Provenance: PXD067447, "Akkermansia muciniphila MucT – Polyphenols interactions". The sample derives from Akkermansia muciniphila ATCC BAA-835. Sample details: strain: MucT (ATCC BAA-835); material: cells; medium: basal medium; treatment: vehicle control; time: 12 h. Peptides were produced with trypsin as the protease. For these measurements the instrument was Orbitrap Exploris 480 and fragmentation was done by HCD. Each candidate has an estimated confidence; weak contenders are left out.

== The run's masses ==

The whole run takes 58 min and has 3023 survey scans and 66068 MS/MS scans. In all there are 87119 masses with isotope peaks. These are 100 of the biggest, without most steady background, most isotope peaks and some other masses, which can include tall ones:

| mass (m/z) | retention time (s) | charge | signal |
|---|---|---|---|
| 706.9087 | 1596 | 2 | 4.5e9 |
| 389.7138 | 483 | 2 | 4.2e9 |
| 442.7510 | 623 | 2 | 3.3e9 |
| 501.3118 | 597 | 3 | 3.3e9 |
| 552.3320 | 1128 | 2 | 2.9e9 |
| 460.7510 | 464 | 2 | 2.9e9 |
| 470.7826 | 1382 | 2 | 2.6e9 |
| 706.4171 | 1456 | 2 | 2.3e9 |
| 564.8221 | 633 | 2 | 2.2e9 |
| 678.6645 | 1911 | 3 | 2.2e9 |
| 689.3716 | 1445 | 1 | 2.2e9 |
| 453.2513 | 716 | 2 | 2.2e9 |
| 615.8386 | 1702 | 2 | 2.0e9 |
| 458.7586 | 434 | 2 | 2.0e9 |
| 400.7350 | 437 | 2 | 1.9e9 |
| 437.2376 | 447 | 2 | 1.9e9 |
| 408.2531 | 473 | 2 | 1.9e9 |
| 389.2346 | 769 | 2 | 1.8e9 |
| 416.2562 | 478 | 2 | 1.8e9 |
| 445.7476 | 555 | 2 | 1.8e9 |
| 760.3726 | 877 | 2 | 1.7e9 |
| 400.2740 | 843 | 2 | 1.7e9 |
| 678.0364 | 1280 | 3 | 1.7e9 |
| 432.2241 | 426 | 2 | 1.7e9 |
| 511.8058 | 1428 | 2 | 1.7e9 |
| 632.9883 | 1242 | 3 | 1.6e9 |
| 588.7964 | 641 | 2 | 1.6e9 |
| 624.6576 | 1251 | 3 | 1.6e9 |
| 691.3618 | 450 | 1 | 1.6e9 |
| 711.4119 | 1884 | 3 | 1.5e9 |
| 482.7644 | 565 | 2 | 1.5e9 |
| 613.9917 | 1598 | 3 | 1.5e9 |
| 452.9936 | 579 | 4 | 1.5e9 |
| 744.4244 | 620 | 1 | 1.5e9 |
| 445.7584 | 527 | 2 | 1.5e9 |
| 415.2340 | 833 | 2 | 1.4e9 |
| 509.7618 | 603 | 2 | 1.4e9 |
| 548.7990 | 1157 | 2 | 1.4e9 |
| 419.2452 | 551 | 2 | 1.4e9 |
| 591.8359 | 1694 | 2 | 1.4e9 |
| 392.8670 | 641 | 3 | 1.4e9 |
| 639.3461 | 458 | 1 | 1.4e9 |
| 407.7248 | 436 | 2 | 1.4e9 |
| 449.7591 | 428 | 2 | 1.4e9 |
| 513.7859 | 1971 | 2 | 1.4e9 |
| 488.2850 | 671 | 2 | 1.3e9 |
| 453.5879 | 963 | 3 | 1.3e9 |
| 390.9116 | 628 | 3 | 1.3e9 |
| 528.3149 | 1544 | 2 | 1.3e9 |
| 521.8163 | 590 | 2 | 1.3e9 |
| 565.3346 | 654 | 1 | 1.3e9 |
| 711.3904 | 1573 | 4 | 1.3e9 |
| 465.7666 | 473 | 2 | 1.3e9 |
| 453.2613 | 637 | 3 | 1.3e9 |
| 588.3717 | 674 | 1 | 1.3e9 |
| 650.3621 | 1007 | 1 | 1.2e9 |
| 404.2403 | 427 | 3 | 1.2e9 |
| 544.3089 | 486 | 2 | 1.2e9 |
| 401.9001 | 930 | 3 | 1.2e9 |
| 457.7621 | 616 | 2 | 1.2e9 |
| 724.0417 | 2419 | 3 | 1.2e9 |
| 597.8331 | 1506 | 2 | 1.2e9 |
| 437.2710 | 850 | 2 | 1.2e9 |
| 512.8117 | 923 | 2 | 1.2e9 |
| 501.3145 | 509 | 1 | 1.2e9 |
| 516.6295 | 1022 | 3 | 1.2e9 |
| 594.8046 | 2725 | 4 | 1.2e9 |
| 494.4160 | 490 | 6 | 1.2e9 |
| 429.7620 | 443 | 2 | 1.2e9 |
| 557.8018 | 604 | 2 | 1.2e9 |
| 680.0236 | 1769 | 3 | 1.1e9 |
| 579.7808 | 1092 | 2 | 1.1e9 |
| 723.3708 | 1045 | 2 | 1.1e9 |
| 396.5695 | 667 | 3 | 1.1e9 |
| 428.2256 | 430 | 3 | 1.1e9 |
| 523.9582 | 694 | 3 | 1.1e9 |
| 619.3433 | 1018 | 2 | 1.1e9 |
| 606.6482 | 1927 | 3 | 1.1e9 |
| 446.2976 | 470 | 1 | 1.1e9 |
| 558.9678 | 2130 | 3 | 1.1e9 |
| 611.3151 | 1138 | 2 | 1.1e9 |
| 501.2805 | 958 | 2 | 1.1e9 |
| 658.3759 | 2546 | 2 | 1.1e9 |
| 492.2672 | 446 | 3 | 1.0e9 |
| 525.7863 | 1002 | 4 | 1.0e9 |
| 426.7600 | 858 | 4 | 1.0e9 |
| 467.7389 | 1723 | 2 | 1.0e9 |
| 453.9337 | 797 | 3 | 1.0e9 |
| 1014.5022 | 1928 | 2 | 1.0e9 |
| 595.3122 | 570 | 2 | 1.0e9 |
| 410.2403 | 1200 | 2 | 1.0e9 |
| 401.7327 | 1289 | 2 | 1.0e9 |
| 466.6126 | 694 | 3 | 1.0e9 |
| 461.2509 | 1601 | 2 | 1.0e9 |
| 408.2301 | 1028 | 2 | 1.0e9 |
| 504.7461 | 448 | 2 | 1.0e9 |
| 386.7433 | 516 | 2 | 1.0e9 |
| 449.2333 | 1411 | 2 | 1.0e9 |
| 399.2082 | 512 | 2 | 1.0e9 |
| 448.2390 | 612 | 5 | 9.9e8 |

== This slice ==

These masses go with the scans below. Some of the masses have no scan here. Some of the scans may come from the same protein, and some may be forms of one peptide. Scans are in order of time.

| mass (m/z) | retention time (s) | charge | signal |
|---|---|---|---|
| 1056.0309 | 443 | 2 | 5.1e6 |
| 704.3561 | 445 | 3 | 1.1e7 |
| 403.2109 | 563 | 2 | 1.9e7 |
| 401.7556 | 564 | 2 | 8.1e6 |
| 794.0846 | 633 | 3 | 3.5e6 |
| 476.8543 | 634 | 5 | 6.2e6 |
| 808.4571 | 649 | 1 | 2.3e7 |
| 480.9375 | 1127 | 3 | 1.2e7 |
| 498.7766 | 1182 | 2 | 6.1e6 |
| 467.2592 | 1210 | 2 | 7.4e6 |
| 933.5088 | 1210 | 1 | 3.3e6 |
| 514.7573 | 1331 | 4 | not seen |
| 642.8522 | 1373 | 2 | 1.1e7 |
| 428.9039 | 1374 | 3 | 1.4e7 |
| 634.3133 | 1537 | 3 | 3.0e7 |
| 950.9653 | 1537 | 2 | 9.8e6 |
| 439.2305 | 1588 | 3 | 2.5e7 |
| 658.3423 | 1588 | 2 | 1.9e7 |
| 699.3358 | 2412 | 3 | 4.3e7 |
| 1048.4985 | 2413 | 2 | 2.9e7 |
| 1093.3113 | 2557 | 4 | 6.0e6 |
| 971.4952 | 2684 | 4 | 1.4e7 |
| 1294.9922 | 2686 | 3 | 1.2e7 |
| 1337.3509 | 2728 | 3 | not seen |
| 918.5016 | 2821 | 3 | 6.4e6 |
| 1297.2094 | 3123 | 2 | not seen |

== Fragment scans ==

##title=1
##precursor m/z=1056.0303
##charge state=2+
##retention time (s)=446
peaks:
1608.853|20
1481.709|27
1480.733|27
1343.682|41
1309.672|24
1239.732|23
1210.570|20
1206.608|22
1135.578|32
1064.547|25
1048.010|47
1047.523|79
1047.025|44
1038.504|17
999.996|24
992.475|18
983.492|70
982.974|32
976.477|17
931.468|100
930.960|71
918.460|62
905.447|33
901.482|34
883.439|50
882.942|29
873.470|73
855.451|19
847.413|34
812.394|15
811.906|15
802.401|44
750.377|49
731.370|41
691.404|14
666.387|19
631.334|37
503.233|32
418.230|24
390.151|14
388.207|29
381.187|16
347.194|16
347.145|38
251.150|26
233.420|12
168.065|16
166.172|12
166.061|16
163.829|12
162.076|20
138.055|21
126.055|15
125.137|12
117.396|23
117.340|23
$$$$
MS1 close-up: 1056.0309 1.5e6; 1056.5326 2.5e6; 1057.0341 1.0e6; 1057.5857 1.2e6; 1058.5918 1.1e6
Rank 1: IHHDKHHAAYVAGANAAAEK
How sure: 0.99
From: Superoxide dismutase (Amuc_1592, B2ULM5)
Matched peaks: b2 at 251.15 | y3 at 347.19 | internal HDK at 381.19 | b3 at 388.21 | internal HHD at 390.15 | y4 at 418.23 | b4 at 503.23 | b5 at 631.33 | y8 at 731.37 | b6-H2O at 750.38 | y9 at 802.40 | b15^2 at 811.91 | b16^2 at 847.41 | b17^2 at 882.94 | b17^2 13C at 883.44 | y10 at 901.48 | b7 at 905.45 | b18^2 at 918.46 | y18^2 at 930.96 | y18^2 13C at 931.47 | b8 at 976.48 | b19^2 at 982.97 | p-H2O^2 at 1047.03 | b9 at 1047.52 | y11 at 1064.55 | y12 at 1135.58 | y13 at 1206.61 | b10 at 1210.57 | b11 at 1309.67 | y14 at 1343.68 | y15 at 1480.73 | y16 at 1608.85

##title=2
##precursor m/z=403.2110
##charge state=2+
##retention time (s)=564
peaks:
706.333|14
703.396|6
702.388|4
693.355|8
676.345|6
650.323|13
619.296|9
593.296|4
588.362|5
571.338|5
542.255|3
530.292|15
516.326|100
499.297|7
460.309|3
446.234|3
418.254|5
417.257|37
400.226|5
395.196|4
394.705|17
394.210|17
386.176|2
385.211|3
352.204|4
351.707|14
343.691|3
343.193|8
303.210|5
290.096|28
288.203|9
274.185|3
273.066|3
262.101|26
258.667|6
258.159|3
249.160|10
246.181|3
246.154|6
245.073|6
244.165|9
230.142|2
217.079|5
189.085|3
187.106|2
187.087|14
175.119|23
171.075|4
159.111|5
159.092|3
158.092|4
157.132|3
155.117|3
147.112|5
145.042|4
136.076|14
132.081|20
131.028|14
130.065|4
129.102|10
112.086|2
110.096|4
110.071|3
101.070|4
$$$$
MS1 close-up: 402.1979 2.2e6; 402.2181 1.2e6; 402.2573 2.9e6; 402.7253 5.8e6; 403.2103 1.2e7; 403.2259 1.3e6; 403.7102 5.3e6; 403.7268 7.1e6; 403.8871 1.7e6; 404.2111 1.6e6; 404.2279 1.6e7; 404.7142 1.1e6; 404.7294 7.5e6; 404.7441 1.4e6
Rank 1: VSSEDIR
How sure: 0.90
From: Xylose isomerase domain protein TIM barrel (Amuc_0254, B2UME8)
Matched peaks: immonium R-NH3 at 112.09 | y1-NH3 at 158.09 | a2 at 159.11 | y1 at 175.12 | b2 at 187.11 | y2 at 288.20 | y5 at 619.30 | y6 at 706.33

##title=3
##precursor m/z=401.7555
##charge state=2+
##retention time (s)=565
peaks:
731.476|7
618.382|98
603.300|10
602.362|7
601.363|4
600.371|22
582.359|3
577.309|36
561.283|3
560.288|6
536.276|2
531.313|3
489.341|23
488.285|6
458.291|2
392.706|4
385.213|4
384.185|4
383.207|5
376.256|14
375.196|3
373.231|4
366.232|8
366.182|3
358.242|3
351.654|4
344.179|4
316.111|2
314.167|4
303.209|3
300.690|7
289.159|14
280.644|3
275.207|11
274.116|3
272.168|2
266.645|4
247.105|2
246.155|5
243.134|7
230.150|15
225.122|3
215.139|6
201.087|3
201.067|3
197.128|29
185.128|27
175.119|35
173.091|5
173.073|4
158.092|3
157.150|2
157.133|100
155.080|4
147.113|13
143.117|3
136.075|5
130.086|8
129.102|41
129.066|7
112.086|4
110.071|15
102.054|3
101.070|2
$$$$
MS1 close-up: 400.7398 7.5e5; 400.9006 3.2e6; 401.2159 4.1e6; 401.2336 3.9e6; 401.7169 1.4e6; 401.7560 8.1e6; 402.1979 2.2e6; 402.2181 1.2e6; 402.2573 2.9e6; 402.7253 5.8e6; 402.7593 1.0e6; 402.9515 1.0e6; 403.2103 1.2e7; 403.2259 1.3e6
Rank 1: AIELTKK
How sure: 0.99
From: Xylose isomerase domain protein TIM barrel (Amuc_0254, B2UME8)
Matched peaks: immonium E at 102.05 | y1-H2O at 129.10 | y1-NH3 at 130.09 | y1 at 147.11 | a2 at 157.13 | b2 at 185.13 | internal LT-H2O at 197.13 | internal LT at 215.14 | internal IE-H2O at 225.12 | internal TK at 230.15 | internal IE at 243.13 | y2 at 275.21 | y5-H2O^2 at 300.69 | b3 at 314.17 | internal ELT at 344.18 | y3-H2O at 358.24 | y3 at 376.26 | y4 at 489.34 | y5-H2O at 600.37 | y5 at 618.38

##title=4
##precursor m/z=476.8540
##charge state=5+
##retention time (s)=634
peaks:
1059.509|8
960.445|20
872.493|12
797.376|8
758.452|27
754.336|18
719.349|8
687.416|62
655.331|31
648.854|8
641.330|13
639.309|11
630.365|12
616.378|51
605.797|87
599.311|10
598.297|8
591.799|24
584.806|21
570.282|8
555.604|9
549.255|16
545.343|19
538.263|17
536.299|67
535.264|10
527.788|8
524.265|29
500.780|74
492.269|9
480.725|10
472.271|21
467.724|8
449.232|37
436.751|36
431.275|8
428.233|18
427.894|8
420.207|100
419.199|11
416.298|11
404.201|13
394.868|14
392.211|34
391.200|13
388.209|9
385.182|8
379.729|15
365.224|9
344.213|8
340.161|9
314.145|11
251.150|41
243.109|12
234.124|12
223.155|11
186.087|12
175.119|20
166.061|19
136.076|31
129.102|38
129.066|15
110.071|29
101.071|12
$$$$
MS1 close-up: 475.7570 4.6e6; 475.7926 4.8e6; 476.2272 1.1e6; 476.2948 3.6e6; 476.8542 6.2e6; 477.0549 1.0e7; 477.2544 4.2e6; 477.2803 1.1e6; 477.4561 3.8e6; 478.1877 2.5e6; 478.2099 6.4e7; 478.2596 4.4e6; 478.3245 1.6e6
Against scan 1, this peptide measures about 269.19 Da heavier. Shared peaks include that scan's b2 and b3. Moved by the same mass: that scan's y3 to 616.38 (y5 here), y4 to 687.42 (y6 here).
Rank 1: IHHDKHHAAYVAGANAAAEKLR
How sure: 0.99
From: Superoxide dismutase (Amuc_1592, B2ULM5)
Matched peaks: internal AG-CO at 101.07 | immonium H at 110.07 | internal AG at 129.07 | immonium Y at 136.08 | y1 at 175.12 | internal AN at 186.09 | a2 at 223.16 | internal GAN at 243.11 | b2 at 251.15 | internal AGAN at 314.15 | y6^2 at 344.21 | y7^2 at 379.73 | b3 at 388.21 | internal YVAG at 391.20 | b10^3 at 404.20 | y3 at 416.30 | y8^2 at 436.75 | y9^2 at 472.27 | y10-NH3^2 at 492.27 | y10^2 at 500.78 | b9^2 at 524.27 | y11-NH3^2 at 527.79 | y11^2 at 536.30 | y4 at 545.34 | b10^2 at 605.80 | y5 at 616.38 | b11^2 at 655.33 | y6 at 687.42 | y7 at 758.45 | y8 at 872.49

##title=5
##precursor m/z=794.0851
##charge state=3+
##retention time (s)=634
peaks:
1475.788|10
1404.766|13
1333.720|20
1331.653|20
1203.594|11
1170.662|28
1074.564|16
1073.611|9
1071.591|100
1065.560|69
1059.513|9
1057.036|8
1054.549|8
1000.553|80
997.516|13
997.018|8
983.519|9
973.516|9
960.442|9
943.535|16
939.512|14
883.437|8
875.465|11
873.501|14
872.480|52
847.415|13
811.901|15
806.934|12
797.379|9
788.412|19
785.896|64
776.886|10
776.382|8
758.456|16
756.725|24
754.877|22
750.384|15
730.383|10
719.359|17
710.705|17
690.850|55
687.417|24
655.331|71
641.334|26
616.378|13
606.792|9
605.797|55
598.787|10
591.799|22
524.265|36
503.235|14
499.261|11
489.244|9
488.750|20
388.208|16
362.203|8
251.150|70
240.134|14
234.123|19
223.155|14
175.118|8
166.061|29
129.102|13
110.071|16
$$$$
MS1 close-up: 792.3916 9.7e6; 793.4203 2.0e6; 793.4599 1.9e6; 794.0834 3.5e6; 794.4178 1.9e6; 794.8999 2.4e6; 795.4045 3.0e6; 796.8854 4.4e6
Same neutral mass as scan 4, in a different charge state and at about the same time. Shared peaks include that scan's b9^2, b10^2, b11^2, y1, y5, y6, y7 and y8.
Rank 1: IHHDKHHAAYVAGANAAAEKLR
How sure: 0.99
From: Superoxide dismutase (Amuc_1592, B2ULM5)
Matched peaks: immonium H at 110.07 | y1 at 175.12 | a2 at 223.16 | b2 at 251.15 | b3 at 388.21 | b8^2 at 488.75 | b4 at 503.24 | b9^2 at 524.27 | b10^2 at 605.80 | y5 at 616.38 | b11^2 at 655.33 | y6 at 687.42 | b12^2 at 690.85 | y20^3 at 710.71 | b13^2 at 719.36 | b6-H2O at 750.38 | b14^2 at 754.88 | y7 at 758.46 | p-NH3^3 at 788.41 | y16^2 at 806.93 | b15^2 at 811.90 | b16^2 at 847.42 | y8 at 872.48 | y17^2 at 875.47 | y18^2 at 939.51 | y9 at 943.54 | y10-NH3 at 983.52 | y19^2 at 997.02 | y19^2 13C at 997.52 | y10 at 1000.55 | y11-NH3 at 1054.55 | y20-NH3^2 at 1057.04 | y20^2 at 1065.56 | y11 at 1071.59 | y12 at 1170.66 | y13 at 1333.72 | y14 at 1404.77 | y15 at 1475.79
Probable second peptide in the scan: EKGAETTPYLHGTGK [z=2] - y4 at 362.20 | y5 at 499.26 | y9 at 973.52 | y10 at 1074.56 | y11 at 1203.59 | y13 at 1331.65

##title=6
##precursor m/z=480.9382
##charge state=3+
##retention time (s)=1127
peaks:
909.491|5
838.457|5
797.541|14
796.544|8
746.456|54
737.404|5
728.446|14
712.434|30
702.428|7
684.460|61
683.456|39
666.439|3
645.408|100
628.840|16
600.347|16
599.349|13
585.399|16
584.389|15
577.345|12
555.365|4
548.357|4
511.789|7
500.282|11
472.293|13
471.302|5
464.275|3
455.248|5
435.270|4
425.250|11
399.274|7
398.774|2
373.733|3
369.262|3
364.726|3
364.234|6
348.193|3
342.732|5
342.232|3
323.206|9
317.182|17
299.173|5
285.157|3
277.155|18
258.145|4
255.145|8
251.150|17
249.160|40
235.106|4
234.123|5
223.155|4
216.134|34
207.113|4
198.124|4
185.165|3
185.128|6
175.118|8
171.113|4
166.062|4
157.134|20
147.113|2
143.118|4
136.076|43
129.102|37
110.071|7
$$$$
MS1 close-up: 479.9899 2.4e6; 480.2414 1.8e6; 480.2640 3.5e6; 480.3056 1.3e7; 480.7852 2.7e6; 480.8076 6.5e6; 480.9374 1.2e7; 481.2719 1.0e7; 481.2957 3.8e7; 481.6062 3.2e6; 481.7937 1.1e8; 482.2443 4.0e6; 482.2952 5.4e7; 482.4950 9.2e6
Rank 1: AISFLATHPEAKR
How sure: 0.90
From: PDZ/DHR/GLGF domain protein (Amuc_0461, B2UNI7)
Matched peaks: immonium H at 110.07 | a2 at 157.13 | y1 at 175.12 | b2 at 185.13 | y8^2 at 455.25 | y9^2 at 511.79 | y5 at 600.35 | y11^2 at 628.84 | y6 at 737.40 | y7 at 838.46 | y8 at 909.49
Probable second peptide in the scan: SKTPIIFR [z=2] - b2 at 216.13 | b3 at 317.18 | y3 at 435.27 | y4 at 548.36 | y5 at 645.41 | y6 at 746.46

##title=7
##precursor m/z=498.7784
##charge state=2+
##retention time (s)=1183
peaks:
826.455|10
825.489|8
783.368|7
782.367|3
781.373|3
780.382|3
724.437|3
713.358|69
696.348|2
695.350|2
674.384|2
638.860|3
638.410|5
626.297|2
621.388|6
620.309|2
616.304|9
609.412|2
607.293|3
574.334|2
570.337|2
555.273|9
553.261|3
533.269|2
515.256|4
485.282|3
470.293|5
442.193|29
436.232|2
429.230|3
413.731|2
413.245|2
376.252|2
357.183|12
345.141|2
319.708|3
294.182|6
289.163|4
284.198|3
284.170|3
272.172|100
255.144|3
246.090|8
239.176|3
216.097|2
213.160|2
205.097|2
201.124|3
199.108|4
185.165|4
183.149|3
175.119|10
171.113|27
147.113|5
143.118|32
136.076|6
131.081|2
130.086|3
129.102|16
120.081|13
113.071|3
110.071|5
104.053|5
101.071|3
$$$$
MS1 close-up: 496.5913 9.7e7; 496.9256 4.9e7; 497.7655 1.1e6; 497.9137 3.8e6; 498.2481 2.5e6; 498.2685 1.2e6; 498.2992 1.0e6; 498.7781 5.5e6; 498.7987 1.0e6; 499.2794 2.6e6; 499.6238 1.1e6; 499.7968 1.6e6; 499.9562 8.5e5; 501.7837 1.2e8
Rank 1: GILPTQDPR
How sure: 0.99
From: PDZ/DHR/GLGF domain protein (Amuc_0461, B2UNI7)
Matched peaks: immonium Q at 101.07 | a2 at 143.12 | b2 at 171.11 | y1 at 175.12 | internal PT at 199.11 | y2-NH3 at 255.14 | y2 at 272.17 | b3 at 284.20 | internal TQD at 345.14 | y6^2 at 357.18 | internal PTQD at 442.19 | y4 at 515.26 | y5 at 616.30 | y6-H2O at 695.35 | y6 at 713.36

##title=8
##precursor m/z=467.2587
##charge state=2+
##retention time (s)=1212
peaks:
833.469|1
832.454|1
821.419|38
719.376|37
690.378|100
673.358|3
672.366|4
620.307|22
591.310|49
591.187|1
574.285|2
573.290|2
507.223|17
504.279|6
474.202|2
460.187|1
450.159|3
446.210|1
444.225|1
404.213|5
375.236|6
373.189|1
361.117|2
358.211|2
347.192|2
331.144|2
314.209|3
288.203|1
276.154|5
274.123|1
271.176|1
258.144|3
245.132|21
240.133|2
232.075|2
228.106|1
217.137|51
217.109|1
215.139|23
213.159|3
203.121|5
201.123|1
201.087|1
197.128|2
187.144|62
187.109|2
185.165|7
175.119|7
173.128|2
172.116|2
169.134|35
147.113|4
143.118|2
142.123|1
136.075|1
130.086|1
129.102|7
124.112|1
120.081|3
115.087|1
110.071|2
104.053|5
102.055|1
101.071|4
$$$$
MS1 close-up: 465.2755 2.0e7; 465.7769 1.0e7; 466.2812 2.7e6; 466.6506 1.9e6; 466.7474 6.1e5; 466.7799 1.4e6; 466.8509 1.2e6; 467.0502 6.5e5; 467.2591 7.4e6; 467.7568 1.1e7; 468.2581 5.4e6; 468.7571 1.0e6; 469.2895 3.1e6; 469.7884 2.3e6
Rank 1: TLVICGAEK
How sure: 0.99
From: Superoxide dismutase (Amuc_1592, B2ULM5)
Matched peaks: immonium E at 102.06 | y1-H2O at 129.10 | y1-NH3 at 130.09 | y1 at 147.11 | a2 at 187.14 | b2-H2O at 197.13 | b2 at 215.14 | internal CGA at 232.08 | y2-H2O at 258.14 | internal ICG at 274.12 | y2 at 276.15 | b3 at 314.21 | y3 at 347.19 | internal CGAE at 361.12 | internal VICG at 373.19 | y4 at 404.21 | y5 at 507.22 | y6 at 620.31 | y7 at 719.38 | y8 at 832.45

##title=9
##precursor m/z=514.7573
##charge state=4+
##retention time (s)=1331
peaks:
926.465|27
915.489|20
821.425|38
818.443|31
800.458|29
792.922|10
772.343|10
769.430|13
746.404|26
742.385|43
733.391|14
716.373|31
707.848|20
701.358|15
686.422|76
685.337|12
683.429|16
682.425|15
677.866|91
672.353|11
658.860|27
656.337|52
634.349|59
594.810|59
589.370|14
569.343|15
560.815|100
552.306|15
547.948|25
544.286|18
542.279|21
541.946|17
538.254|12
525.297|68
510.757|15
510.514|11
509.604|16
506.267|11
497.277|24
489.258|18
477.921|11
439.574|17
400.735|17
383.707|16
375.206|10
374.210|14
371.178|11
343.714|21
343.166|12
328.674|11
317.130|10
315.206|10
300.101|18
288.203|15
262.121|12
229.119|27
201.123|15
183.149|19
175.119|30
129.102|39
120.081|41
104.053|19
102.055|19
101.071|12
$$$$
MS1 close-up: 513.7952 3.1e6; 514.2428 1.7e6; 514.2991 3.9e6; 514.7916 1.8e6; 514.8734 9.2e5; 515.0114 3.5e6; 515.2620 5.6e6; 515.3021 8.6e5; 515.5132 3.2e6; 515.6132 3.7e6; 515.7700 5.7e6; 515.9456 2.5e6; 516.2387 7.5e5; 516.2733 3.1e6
Rank 1: (pyro)-QGM(ox)VGTESFAGTKGEFVRR
How sure: 0.90
From: Xylose isomerase domain protein TIM barrel (Amuc_0254, B2UME8)
Matched peaks: immonium Q at 101.07 | immonium E at 102.06 | immonium M at 104.05 | immonium F at 120.08 | y1 at 175.12 | y10^3 at 374.21 | y9^2 at 525.30 | y15^3 at 547.95 | y10-NH3^2 at 552.31 | y10^2 at 560.82 | y11^2 at 634.35 | y12^2 at 677.87 | y13^2 at 742.39 | y15^2 at 821.43

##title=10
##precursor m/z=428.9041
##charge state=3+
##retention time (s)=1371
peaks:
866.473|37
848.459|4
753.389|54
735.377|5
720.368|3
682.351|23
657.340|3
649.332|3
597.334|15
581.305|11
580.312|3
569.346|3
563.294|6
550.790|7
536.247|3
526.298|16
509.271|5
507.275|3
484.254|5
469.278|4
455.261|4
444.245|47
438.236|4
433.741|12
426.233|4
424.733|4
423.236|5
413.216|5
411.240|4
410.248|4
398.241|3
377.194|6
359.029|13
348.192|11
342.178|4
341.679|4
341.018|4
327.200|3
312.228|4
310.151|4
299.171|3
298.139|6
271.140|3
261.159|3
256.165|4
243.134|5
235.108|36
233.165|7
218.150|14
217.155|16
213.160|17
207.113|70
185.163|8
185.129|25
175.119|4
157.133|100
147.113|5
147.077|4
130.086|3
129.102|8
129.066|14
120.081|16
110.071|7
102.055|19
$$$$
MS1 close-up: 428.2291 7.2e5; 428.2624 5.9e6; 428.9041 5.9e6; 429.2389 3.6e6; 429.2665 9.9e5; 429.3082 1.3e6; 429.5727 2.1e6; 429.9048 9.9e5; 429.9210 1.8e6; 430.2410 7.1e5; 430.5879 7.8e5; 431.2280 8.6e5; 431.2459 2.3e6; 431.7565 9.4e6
Compared with scan 6, the neutral mass is about 156.10 Da lighter. Shared peaks include scan 6's b2. Shifted by that mass, divided by the ion's charge: that scan's y5 to 444.25 (y4 here), y6 to 581.31 (y5 here), y7 to 682.35 (y6 here), y8 to 753.39 (y7 here), y8^2 to 377.19 (y7^2 here).
Rank 1: AISFLATHPEAK
How sure: 0.99
From: PDZ/DHR/GLGF domain protein (Amuc_0461, B2UNI7)
Matched peaks: immonium E at 102.06 | immonium H at 110.07 | immonium F at 120.08 | y1-H2O at 129.10 | y1-NH3 at 130.09 | y1 at 147.11 | a2 at 157.13 | b2 at 185.13 | internal SF-CO at 207.11 | y2 at 218.15 | internal FL-CO at 233.17 | internal SF at 235.11 | internal FL at 261.16 | internal PEA at 298.14 | internal ATH at 310.15 | y6^2 at 341.68 | internal ISF at 348.19 | y7^2 at 377.19 | internal LATH at 423.24 | y8-H2O^2 at 424.73 | y4-H2O at 426.23 | y8^2 at 433.74 | y4 at 444.25 | y9^2 at 507.28 | y10^2 at 550.79 | y5-H2O at 563.29 | y5 at 581.31 | y6 at 682.35 | y7-H2O at 735.38 | y7 at 753.39 | y8-H2O at 848.46 | y8 at 866.47

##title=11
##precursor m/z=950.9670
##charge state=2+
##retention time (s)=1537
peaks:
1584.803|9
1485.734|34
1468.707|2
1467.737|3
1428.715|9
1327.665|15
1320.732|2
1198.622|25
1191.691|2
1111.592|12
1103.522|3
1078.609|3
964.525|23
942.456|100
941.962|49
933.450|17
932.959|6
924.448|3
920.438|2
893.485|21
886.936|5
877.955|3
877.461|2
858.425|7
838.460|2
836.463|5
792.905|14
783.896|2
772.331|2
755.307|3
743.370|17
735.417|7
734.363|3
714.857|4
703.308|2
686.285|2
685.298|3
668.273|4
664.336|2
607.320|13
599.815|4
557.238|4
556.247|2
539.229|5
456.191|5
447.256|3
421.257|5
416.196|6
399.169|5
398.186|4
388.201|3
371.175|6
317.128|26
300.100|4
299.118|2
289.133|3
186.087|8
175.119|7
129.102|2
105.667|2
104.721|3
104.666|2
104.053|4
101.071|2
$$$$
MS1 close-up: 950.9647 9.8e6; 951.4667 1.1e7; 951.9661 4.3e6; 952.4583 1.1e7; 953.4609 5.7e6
Rank 1: QGMVGTESFAGTKGEFVR
How sure: 0.99
From: Xylose isomerase domain protein TIM barrel (Amuc_0254, B2UME8)
Matched peaks: a1 at 101.07 | immonium M at 104.05 | y1 at 175.12 | b2 at 186.09 | a3 at 289.13 | b3-H2O at 299.12 | b3-NH3 at 300.10 | b3 at 317.13 | a4 at 388.20 | b4-H2O at 398.19 | b4-NH3 at 399.17 | b4 at 416.20 | y3 at 421.26 | b5-NH3 at 456.19 | b6-NH3 at 557.24 | y11^2 at 599.82 | y5 at 607.32 | y12^2 at 664.34 | b7-H2O at 685.30 | b7-NH3 at 686.29 | b7 at 703.31 | y13^2 at 714.86 | y14-H2O^2 at 734.36 | y6 at 735.42 | y14^2 at 743.37 | b8-H2O at 772.33 | y15-H2O^2 at 783.90 | y15^2 at 792.91 | y7 at 836.46 | y16^2 at 858.43 | y17^2 at 886.94 | y8 at 893.49 | p-H2O^2 at 941.96 | p-NH3^2 at 942.46 | y9 at 964.53 | y10 at 1111.59 | y11 at 1198.62 | y12 at 1327.67 | y13 at 1428.72 | y14-NH3 at 1468.71 | y14 at 1485.73 | y15 at 1584.80

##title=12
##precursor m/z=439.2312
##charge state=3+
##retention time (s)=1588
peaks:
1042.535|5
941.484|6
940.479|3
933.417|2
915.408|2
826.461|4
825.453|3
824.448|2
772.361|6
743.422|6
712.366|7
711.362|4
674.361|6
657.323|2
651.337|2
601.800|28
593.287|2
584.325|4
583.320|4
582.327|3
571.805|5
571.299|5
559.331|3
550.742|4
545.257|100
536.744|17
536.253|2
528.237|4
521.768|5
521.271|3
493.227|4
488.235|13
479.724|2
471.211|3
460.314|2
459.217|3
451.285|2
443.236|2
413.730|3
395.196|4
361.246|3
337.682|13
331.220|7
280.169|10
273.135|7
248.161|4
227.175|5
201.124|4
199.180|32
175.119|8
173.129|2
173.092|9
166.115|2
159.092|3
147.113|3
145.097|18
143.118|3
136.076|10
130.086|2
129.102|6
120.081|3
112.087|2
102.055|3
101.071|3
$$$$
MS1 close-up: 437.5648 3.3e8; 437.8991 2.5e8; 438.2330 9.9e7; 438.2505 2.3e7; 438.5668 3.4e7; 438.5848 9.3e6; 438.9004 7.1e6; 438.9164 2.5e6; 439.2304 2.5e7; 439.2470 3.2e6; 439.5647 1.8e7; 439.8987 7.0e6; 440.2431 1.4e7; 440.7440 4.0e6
Rank 1: LINWDDVERR
How sure: 0.99
From: Superoxide dismutase (Amuc_1592, B2ULM5)
Matched peaks: immonium E at 102.06 | immonium R-NH3 at 112.09 | immonium W at 159.09 | y2^2 at 166.12 | y1 at 175.12 | a2 at 199.18 | b2 at 227.18 | y4^2 at 280.17 | y2 at 331.22 | y5^2 at 337.68 | y6^2 at 395.20 | y3-NH3 at 443.24 | y7-NH3^2 at 479.72 | y7^2 at 488.24 | y8-H2O^2 at 536.25 | y8-NH3^2 at 536.74 | y8^2 at 545.26 | y4 at 559.33 | y9-NH3^2 at 593.29 | y9^2 at 601.80 | y5 at 674.36 | y6-NH3 at 772.36

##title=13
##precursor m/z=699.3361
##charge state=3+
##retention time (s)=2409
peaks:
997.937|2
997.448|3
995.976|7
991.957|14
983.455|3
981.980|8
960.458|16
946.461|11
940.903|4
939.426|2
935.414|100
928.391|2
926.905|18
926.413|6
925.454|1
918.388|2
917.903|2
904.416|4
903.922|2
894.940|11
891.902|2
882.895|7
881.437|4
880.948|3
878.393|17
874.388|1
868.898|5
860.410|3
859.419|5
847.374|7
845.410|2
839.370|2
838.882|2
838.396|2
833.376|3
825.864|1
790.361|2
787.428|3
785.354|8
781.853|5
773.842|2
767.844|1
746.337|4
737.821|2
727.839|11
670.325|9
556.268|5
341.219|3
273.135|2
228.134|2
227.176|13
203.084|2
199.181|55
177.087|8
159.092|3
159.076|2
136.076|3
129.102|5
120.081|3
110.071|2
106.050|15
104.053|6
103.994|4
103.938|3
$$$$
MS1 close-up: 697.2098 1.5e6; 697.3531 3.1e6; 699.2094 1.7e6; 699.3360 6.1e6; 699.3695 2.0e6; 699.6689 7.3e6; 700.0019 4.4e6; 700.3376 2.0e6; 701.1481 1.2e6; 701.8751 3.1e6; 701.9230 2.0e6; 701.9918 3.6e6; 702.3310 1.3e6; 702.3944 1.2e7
Relative to scan 12, this peptide measures about 780.31 Da heavier. Shared peaks include scan 12's b2. Moved by the same mass, divided by the ion's charge: that scan's y2^2 to 556.27 (y9^2 here), y4^2 to 670.33 (y11^2 here), y5^2 to 727.84 (y12^2 here), y6^2 to 785.35 (y13^2 here), y7^2 to 878.39 (y14^2 here).
Rank 1: LINWDDVERRYQEAMAS
How sure: 0.99
From: Superoxide dismutase (Amuc_1592, B2ULM5)
Matched peaks: immonium M at 104.05 | y1 at 106.05 | immonium Y at 136.08 | y2-H2O at 159.08 | immonium W at 159.09 | y2 at 177.09 | a2 at 199.18 | internal AM at 203.08 | b2 at 227.18 | internal IN at 228.13 | b3 at 341.22 | y9^2 at 556.27 | y11^2 at 670.33 | y12^2 at 727.84 | y13^2 at 785.35 | b13^2 at 859.42 | y14^2 at 878.39 | b14^2 at 894.94 | y15-H2O^2 at 926.41 | y15-NH3^2 at 926.91 | y15^2 at 935.41 | b15^2 at 960.46 | y16^2 at 991.96 | b16^2 at 995.98

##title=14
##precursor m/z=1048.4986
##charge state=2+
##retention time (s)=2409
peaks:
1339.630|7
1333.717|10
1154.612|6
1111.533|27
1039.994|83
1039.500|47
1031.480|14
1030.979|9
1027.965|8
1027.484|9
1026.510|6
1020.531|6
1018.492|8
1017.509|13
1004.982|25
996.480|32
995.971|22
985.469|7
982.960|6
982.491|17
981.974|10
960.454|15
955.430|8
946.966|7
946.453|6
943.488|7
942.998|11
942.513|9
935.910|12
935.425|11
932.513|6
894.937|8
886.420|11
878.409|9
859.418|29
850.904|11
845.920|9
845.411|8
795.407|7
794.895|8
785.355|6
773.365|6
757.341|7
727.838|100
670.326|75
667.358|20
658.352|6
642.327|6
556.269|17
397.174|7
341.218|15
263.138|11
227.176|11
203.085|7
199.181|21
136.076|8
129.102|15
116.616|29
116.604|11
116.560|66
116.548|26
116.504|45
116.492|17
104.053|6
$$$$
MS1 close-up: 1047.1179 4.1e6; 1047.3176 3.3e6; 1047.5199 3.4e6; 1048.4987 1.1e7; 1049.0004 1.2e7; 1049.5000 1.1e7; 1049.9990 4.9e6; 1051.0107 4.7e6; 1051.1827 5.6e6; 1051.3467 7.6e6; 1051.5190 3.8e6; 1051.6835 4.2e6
The same neutral mass as scan 13, in a different charge state and at about the same time. Recurring here: scan 13's b15^2, b16^2, y9^2, y11^2, y12^2, y13^2, y14^2 and y15^2.
Rank 1: LINWDDVERRYQEAMAS
How sure: 0.99
From: Superoxide dismutase (Amuc_1592, B2ULM5)
Matched peaks: immonium M at 104.05 | immonium Y at 136.08 | a2 at 199.18 | internal AM at 203.09 | b2 at 227.18 | b3 at 341.22 | y9^2 at 556.27 | b5 at 642.33 | y11^2 at 670.33 | y12^2 at 727.84 | b6 at 757.34 | y13^2 at 785.36 | b12^2 at 794.90 | b13-NH3^2 at 850.90 | b13^2 at 859.42 | y14^2 at 878.41 | b14-NH3^2 at 886.42 | b14^2 at 894.94 | y15^2 at 935.43 | y8 at 955.43 | b15^2 at 960.45 | y16-H2O^2 at 982.96 | b8 at 985.47 | b16^2 at 995.97 | b16^2 13C at 996.48 | p-H2O^2 at 1039.50 | p-NH3^2 at 1039.99 | y9 at 1111.53 | y11 at 1339.63

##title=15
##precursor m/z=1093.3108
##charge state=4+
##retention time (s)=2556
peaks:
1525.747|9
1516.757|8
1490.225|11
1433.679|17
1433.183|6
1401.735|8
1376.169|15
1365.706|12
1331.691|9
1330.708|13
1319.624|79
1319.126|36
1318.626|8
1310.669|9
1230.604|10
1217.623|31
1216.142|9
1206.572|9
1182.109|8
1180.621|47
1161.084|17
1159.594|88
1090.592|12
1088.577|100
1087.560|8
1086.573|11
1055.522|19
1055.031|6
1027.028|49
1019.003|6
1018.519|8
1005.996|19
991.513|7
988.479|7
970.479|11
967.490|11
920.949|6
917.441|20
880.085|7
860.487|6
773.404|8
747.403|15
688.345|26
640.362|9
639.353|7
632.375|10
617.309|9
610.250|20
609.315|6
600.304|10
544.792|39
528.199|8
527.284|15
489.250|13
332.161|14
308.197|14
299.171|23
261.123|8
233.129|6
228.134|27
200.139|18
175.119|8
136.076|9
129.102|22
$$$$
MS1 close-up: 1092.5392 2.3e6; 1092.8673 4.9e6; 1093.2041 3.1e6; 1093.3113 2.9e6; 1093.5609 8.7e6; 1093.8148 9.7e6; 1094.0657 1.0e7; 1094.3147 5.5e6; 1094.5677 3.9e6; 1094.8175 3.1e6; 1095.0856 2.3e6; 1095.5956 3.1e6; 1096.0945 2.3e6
Rank 1: MTKQQAPSTIGYADGKYVLPPLPYAYDALEPMLDEKTVR
How sure: 0.99
From: Superoxide dismutase (Amuc_1592, B2ULM5)
Matched peaks: immonium Y at 136.08 | y1 at 175.12 | internal PY-CO at 233.13 | internal PY at 261.12 | internal LPP at 308.20 | internal PYA at 332.16 | b4 at 489.25 | y9^2 at 544.79 | y10-H2O^2 at 600.30 | y10^2 at 609.32 | internal PYAYD at 610.25 | b5 at 617.31 | y5 at 632.38 | internal PPLPYA at 639.35 | b6 at 688.35 | y6 at 747.40 | y20^3 at 773.40 | y7 at 860.49 | b17^2 at 920.95 | b18^2 at 970.48 | y17^2 at 1006.00 | b19-NH3^2 at 1018.52 | b19^2 at 1027.03 | b10 at 1086.57 | y9 at 1088.58 | y20^2 at 1159.59 | b22^2 at 1180.62 | y21^2 at 1216.14 | y10 at 1217.62 | b24^2 at 1310.67 | y11 at 1330.71 | y12 at 1401.74 | y13 at 1516.76

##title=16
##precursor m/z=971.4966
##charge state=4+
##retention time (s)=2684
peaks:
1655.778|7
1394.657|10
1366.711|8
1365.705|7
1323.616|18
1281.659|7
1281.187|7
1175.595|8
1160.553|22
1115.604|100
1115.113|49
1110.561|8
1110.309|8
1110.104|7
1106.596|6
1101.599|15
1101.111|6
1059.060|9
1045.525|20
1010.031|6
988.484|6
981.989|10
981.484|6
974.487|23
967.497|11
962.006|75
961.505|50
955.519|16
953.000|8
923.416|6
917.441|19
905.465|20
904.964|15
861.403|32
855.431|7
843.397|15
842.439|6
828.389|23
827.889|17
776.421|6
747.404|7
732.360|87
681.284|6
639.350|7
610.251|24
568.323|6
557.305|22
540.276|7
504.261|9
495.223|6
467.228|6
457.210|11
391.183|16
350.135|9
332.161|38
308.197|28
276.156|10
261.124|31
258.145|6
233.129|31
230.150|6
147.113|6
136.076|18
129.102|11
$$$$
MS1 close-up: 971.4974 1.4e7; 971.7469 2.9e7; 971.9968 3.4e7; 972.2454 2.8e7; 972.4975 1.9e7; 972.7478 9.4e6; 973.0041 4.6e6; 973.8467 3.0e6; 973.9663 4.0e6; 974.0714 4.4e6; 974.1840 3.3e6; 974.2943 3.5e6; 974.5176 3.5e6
Rank 1: TKQQAPSTIGYADGKYVLPPLPYAYDALEPMLDEK
How sure: 0.99
From: Superoxide dismutase (Amuc_1592, B2ULM5)
Matched peaks: y1-H2O at 129.10 | immonium Y at 136.08 | y1 at 147.11 | b2 at 230.15 | internal PY-CO at 233.13 | y2-H2O at 258.15 | internal PY at 261.12 | y2 at 276.16 | internal LPP at 308.20 | internal PYA at 332.16 | internal YAD at 350.14 | y3 at 391.18 | internal PMLD at 457.21 | internal PYAY at 495.22 | b5-NH3 at 540.28 | b5 at 557.31 | internal PYAYD at 610.25 | internal PPLPYA at 639.35 | internal PYAYDA at 681.28 | y6 at 732.36 | y14^2 at 827.89 | y14^2 13C at 828.39 | b8 at 842.44 | y7-H2O at 843.40 | b16^2 at 855.43 | y7 at 861.40 | b17^2 at 904.96 | b17^2 13C at 905.47 | b18-NH3^2 at 953.00 | b9 at 955.52 | b18^2 at 961.51 | b18^2 13C at 962.01 | y8 at 974.49 | y17^2 at 981.48 | y17^2 13C at 981.99 | b19^2 at 1010.03 | y9 at 1045.53 | b21-NH3^2 at 1106.60 | y10 at 1160.55 | y11 at 1323.62 | y12 at 1394.66

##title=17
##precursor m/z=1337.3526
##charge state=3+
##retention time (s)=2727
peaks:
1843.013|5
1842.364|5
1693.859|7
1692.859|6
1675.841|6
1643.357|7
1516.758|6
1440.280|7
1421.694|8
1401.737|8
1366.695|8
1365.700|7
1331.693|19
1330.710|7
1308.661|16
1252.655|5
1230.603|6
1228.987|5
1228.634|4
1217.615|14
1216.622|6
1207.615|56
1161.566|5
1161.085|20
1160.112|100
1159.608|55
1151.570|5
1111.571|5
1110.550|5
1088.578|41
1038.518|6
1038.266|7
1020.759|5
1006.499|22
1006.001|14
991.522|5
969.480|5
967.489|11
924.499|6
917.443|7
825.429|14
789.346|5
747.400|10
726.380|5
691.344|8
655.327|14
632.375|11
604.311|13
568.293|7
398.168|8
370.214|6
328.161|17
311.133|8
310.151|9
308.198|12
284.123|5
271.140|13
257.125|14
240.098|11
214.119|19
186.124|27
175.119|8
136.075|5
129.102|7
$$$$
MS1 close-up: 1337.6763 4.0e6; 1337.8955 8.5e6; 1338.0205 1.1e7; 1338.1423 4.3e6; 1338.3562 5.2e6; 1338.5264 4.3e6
Relative to scan 15, the neutral mass is about 360.18 Da lighter. Recurring here: that scan's y6, y9, y10, y11, y12, y13, y17^2 and y20^2. Moved by the same mass: scan 15's b5 to 257.13 (b2 here), b6 to 328.16 (b3 here), b10 to 726.38 (b7 here).
Rank 1: QQAPSTIGYADGKYVLPPLPYAYDALEPMLDEKTVR
How sure: 0.90
From: Superoxide dismutase (Amuc_1592, B2ULM5)
Matched peaks: immonium Y at 136.08 | y1 at 175.12 | internal GK at 186.12 | b2-NH3 at 240.10 | b2 at 257.13 | internal LPP at 308.20 | b3-H2O at 310.15 | b3-NH3 at 311.13 | b3 at 328.16 | y5 at 632.38 | b7 at 726.38 | y6 at 747.40 | y8 at 991.52 | y17^2 at 1006.00 | y17^2 13C at 1006.50 | y9 at 1088.58 | y20^2 at 1159.61 | y20^2 13C at 1160.11 | y21-NH3^2 at 1207.62 | y10 at 1217.62 | y11 at 1330.71 | p-NH3^3 at 1331.69 | y12 at 1401.74 | y13 at 1516.76 | b16-NH3 at 1675.84 | b16 at 1692.86 | b16 13C at 1693.86

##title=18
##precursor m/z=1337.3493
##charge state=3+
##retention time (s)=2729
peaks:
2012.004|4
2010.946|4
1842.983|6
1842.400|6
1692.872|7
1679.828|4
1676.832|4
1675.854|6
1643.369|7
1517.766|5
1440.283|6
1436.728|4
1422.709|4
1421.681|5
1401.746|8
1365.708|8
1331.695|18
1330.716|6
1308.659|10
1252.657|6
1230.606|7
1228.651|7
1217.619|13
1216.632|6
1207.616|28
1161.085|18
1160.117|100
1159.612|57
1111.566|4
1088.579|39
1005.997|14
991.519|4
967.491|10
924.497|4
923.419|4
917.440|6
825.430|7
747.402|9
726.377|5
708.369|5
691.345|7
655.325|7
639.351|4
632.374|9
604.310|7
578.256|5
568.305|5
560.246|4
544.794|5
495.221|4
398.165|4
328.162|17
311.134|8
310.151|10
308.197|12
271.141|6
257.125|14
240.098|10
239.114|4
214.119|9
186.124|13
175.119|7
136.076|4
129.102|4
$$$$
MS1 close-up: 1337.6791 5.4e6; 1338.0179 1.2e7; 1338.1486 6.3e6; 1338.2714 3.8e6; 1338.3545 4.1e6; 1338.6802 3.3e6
Same precursor as scan 17 and at about the same time. Shared peaks include scan 17's y5, y6, y8, y9, y10, y11, y12 and y17^2.
Rank 1: QQAPSTIGYADGKYVLPPLPYAYDALEPMLDEKTVR
How sure: 0.90
From: Superoxide dismutase (Amuc_1592, B2ULM5)
Matched peaks: immonium Y at 136.08 | y1 at 175.12 | internal GK at 186.12 | b2-H2O at 239.11 | b2-NH3 at 240.10 | b2 at 257.13 | internal LPP at 308.20 | b3-H2O at 310.15 | b3-NH3 at 311.13 | b3 at 328.16 | b5-NH3 at 495.22 | y9^2 at 544.79 | y5 at 632.37 | internal PPLPYA at 639.35 | b7-H2O at 708.37 | b7 at 726.38 | y6 at 747.40 | y8 at 991.52 | y17^2 at 1006.00 | y9 at 1088.58 | y21-NH3^2 at 1207.62 | y10 at 1217.62 | y11 at 1330.72 | y12 at 1401.75 | b16-NH3 at 1675.85 | y14 at 1679.83 | b16 at 1692.87

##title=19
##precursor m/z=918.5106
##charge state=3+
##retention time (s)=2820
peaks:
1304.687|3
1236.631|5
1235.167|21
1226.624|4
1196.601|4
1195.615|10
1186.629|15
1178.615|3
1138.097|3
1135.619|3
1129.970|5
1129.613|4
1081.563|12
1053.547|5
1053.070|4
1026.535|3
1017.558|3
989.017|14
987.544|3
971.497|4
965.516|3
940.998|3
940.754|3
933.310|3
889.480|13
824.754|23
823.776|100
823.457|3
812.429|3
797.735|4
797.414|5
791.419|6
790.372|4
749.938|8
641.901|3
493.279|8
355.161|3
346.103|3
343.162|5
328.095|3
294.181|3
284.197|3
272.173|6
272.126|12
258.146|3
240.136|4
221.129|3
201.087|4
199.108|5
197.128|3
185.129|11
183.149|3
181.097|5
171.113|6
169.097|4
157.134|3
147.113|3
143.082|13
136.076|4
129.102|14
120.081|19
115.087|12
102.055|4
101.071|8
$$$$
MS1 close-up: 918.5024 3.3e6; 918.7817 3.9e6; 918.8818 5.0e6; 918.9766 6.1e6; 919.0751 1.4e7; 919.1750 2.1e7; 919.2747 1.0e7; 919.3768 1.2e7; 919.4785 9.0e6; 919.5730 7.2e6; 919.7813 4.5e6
Rank 1: LAVPPIGQPCYDSENRLVGIVLGVSR selected as M+1
How sure: 0.90
From: PDZ/DHR/GLGF domain protein (Amuc_0461, B2UNI7)
Matched peaks: immonium Q at 101.07 | immonium E at 102.06 | immonium Y at 136.08 | a2 at 157.13 | b2 at 185.13 | b3 at 284.20 | internal VPP at 294.18 | internal PPIGQ at 493.28 | y12^2 at 641.90 | y14^2 at 749.94 | y18^2 at 989.02 | b20-NH3^2 at 1053.55 | y20^2 at 1081.56 | y21^2 at 1138.10 | y22^2 at 1186.63

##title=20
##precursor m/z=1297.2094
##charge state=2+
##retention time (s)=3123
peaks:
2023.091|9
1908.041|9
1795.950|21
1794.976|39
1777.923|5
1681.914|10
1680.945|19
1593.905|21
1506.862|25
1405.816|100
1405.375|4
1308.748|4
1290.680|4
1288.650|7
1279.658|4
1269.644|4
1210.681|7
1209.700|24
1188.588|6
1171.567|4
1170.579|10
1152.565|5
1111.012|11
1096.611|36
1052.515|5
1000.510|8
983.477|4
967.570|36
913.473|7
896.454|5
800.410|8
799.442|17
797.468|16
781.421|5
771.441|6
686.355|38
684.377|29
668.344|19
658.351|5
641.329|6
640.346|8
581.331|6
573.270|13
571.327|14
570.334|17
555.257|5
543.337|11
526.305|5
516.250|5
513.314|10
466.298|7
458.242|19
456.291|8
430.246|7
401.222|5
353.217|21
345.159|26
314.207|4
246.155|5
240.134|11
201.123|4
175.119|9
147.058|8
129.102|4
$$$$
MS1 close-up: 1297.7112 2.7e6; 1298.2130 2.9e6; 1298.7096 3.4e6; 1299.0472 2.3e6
Rank 1: LGC(pam)LLDINSSTPVIEGLINGGPLAR
How sure: 0.70
From: PDZ/DHR/GLGF domain protein (Amuc_0461, B2UNI7), if the peptide is right
Matched peaks: y1 at 175.12 | y2 at 246.16 | b3 at 345.16 | internal C(pam)LL at 401.22 | a4 at 430.25 | y4 at 456.29 | b4 at 458.24 | y5 at 513.31 | internal C(pam)LLD at 516.25 | y6 at 570.33 | b5 at 571.33 | b6-H2O at 668.34 | y7 at 684.38 | b6 at 686.36 | a7 at 771.44 | b7-H2O at 781.42 | y8 at 797.47 | b7 at 799.44 | b8-NH3 at 896.45 | b8 at 913.47 | y10 at 967.57 | b9-NH3 at 983.48 | b9 at 1000.51 | y11 at 1096.61 | b11-H2O at 1170.58 | b11-NH3 at 1171.57 | b11 at 1188.59 | y12 at 1209.70 | y13 at 1308.75 | y14 at 1405.82 | y15 at 1506.86 | y16 at 1593.91 | y17 at 1680.95 | y18-NH3 at 1777.92 | y18 at 1794.98 | y19 at 1908.04 | y20 at 2023.09

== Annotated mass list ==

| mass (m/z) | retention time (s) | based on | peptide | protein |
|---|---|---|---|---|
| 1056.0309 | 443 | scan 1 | IHHDKHHAAYVAGANAAAEK | Superoxide dismutase (B2ULM5) |
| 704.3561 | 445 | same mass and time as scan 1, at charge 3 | IHHDKHHAAYVAGANAAAEK | Superoxide dismutase (B2ULM5) |
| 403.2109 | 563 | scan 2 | VSSEDIR | Xylose isomerase domain protein TIM barrel (B2UME8) |
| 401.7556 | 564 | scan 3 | AIELTKK | Xylose isomerase domain protein TIM barrel (B2UME8) |
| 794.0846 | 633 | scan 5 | IHHDKHHAAYVAGANAAAEKLR | Superoxide dismutase (B2ULM5) |
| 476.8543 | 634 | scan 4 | IHHDKHHAAYVAGANAAAEKLR | Superoxide dismutase (B2ULM5) |
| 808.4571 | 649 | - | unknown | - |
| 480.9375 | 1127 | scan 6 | AISFLATHPEAKR | PDZ/DHR/GLGF domain protein (B2UNI7) |
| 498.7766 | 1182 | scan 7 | GILPTQDPR | PDZ/DHR/GLGF domain protein (B2UNI7) |
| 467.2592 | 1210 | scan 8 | TLVICGAEK | Superoxide dismutase (B2ULM5) |
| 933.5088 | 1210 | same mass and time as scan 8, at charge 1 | TLVICGAEK | Superoxide dismutase (B2ULM5) |
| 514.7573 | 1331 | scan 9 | (pyro)-QGM(ox)VGTESFAGTKGEFVRR | Xylose isomerase domain protein TIM barrel (B2UME8) |
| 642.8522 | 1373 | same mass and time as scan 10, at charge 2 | AISFLATHPEAK | PDZ/DHR/GLGF domain protein (B2UNI7) |
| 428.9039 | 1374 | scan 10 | AISFLATHPEAK | PDZ/DHR/GLGF domain protein (B2UNI7) |
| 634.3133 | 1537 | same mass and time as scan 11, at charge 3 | QGMVGTESFAGTKGEFVR | Xylose isomerase domain protein TIM barrel (B2UME8) |
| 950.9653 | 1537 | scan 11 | QGMVGTESFAGTKGEFVR | Xylose isomerase domain protein TIM barrel (B2UME8) |
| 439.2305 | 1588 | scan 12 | LINWDDVERR | Superoxide dismutase (B2ULM5) |
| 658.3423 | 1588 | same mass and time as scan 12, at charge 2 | LINWDDVERR | Superoxide dismutase (B2ULM5) |
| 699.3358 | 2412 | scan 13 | LINWDDVERRYQEAMAS | Superoxide dismutase (B2ULM5) |
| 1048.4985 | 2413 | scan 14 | LINWDDVERRYQEAMAS | Superoxide dismutase (B2ULM5) |
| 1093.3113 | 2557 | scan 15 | MTKQQAPSTIGYADGKYVLPPLPYAYDALEPMLDEKTVR | Superoxide dismutase (B2ULM5) |
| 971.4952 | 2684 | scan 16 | TKQQAPSTIGYADGKYVLPPLPYAYDALEPMLDEK | Superoxide dismutase (B2ULM5) |
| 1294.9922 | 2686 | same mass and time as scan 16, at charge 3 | TKQQAPSTIGYADGKYVLPPLPYAYDALEPMLDEK | Superoxide dismutase (B2ULM5) |
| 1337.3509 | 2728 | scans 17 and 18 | QQAPSTIGYADGKYVLPPLPYAYDALEPMLDEKTVR | Superoxide dismutase (B2ULM5) |
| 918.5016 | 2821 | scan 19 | LAVPPIGQPCYDSENRLVGIVLGVSR selected as M+1 | PDZ/DHR/GLGF domain protein (B2UNI7) |
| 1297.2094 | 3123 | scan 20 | LGC(pam)LLDINSSTPVIEGLINGGPLAR (uncertain) | PDZ/DHR/GLGF domain protein (B2UNI7), if the peptide is right |

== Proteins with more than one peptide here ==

- Scans 1, 4, 5, 8, 12, 13, 14, 15, 16, 17 and 18: 8 peptides of Superoxide dismutase (Amuc_1592, B2ULM5). These scans cover residues 1-61, 150-158 and 198-214 of its 214 residues.
- Scans 2, 3, 9 and 11: 4 peptides of Xylose isomerase domain protein TIM barrel (Amuc_0254, B2UME8). These scans cover residues 90-96, 134-152 and 290-296 of its 311 residues.
- Scans 6, 7, 10 and 19: 4 peptides of PDZ/DHR/GLGF domain protein (Amuc_0461, B2UNI7). These scans cover residues 157-182, 193-205 and 283-291 of its 291 residues. Scan 20 may belong here too.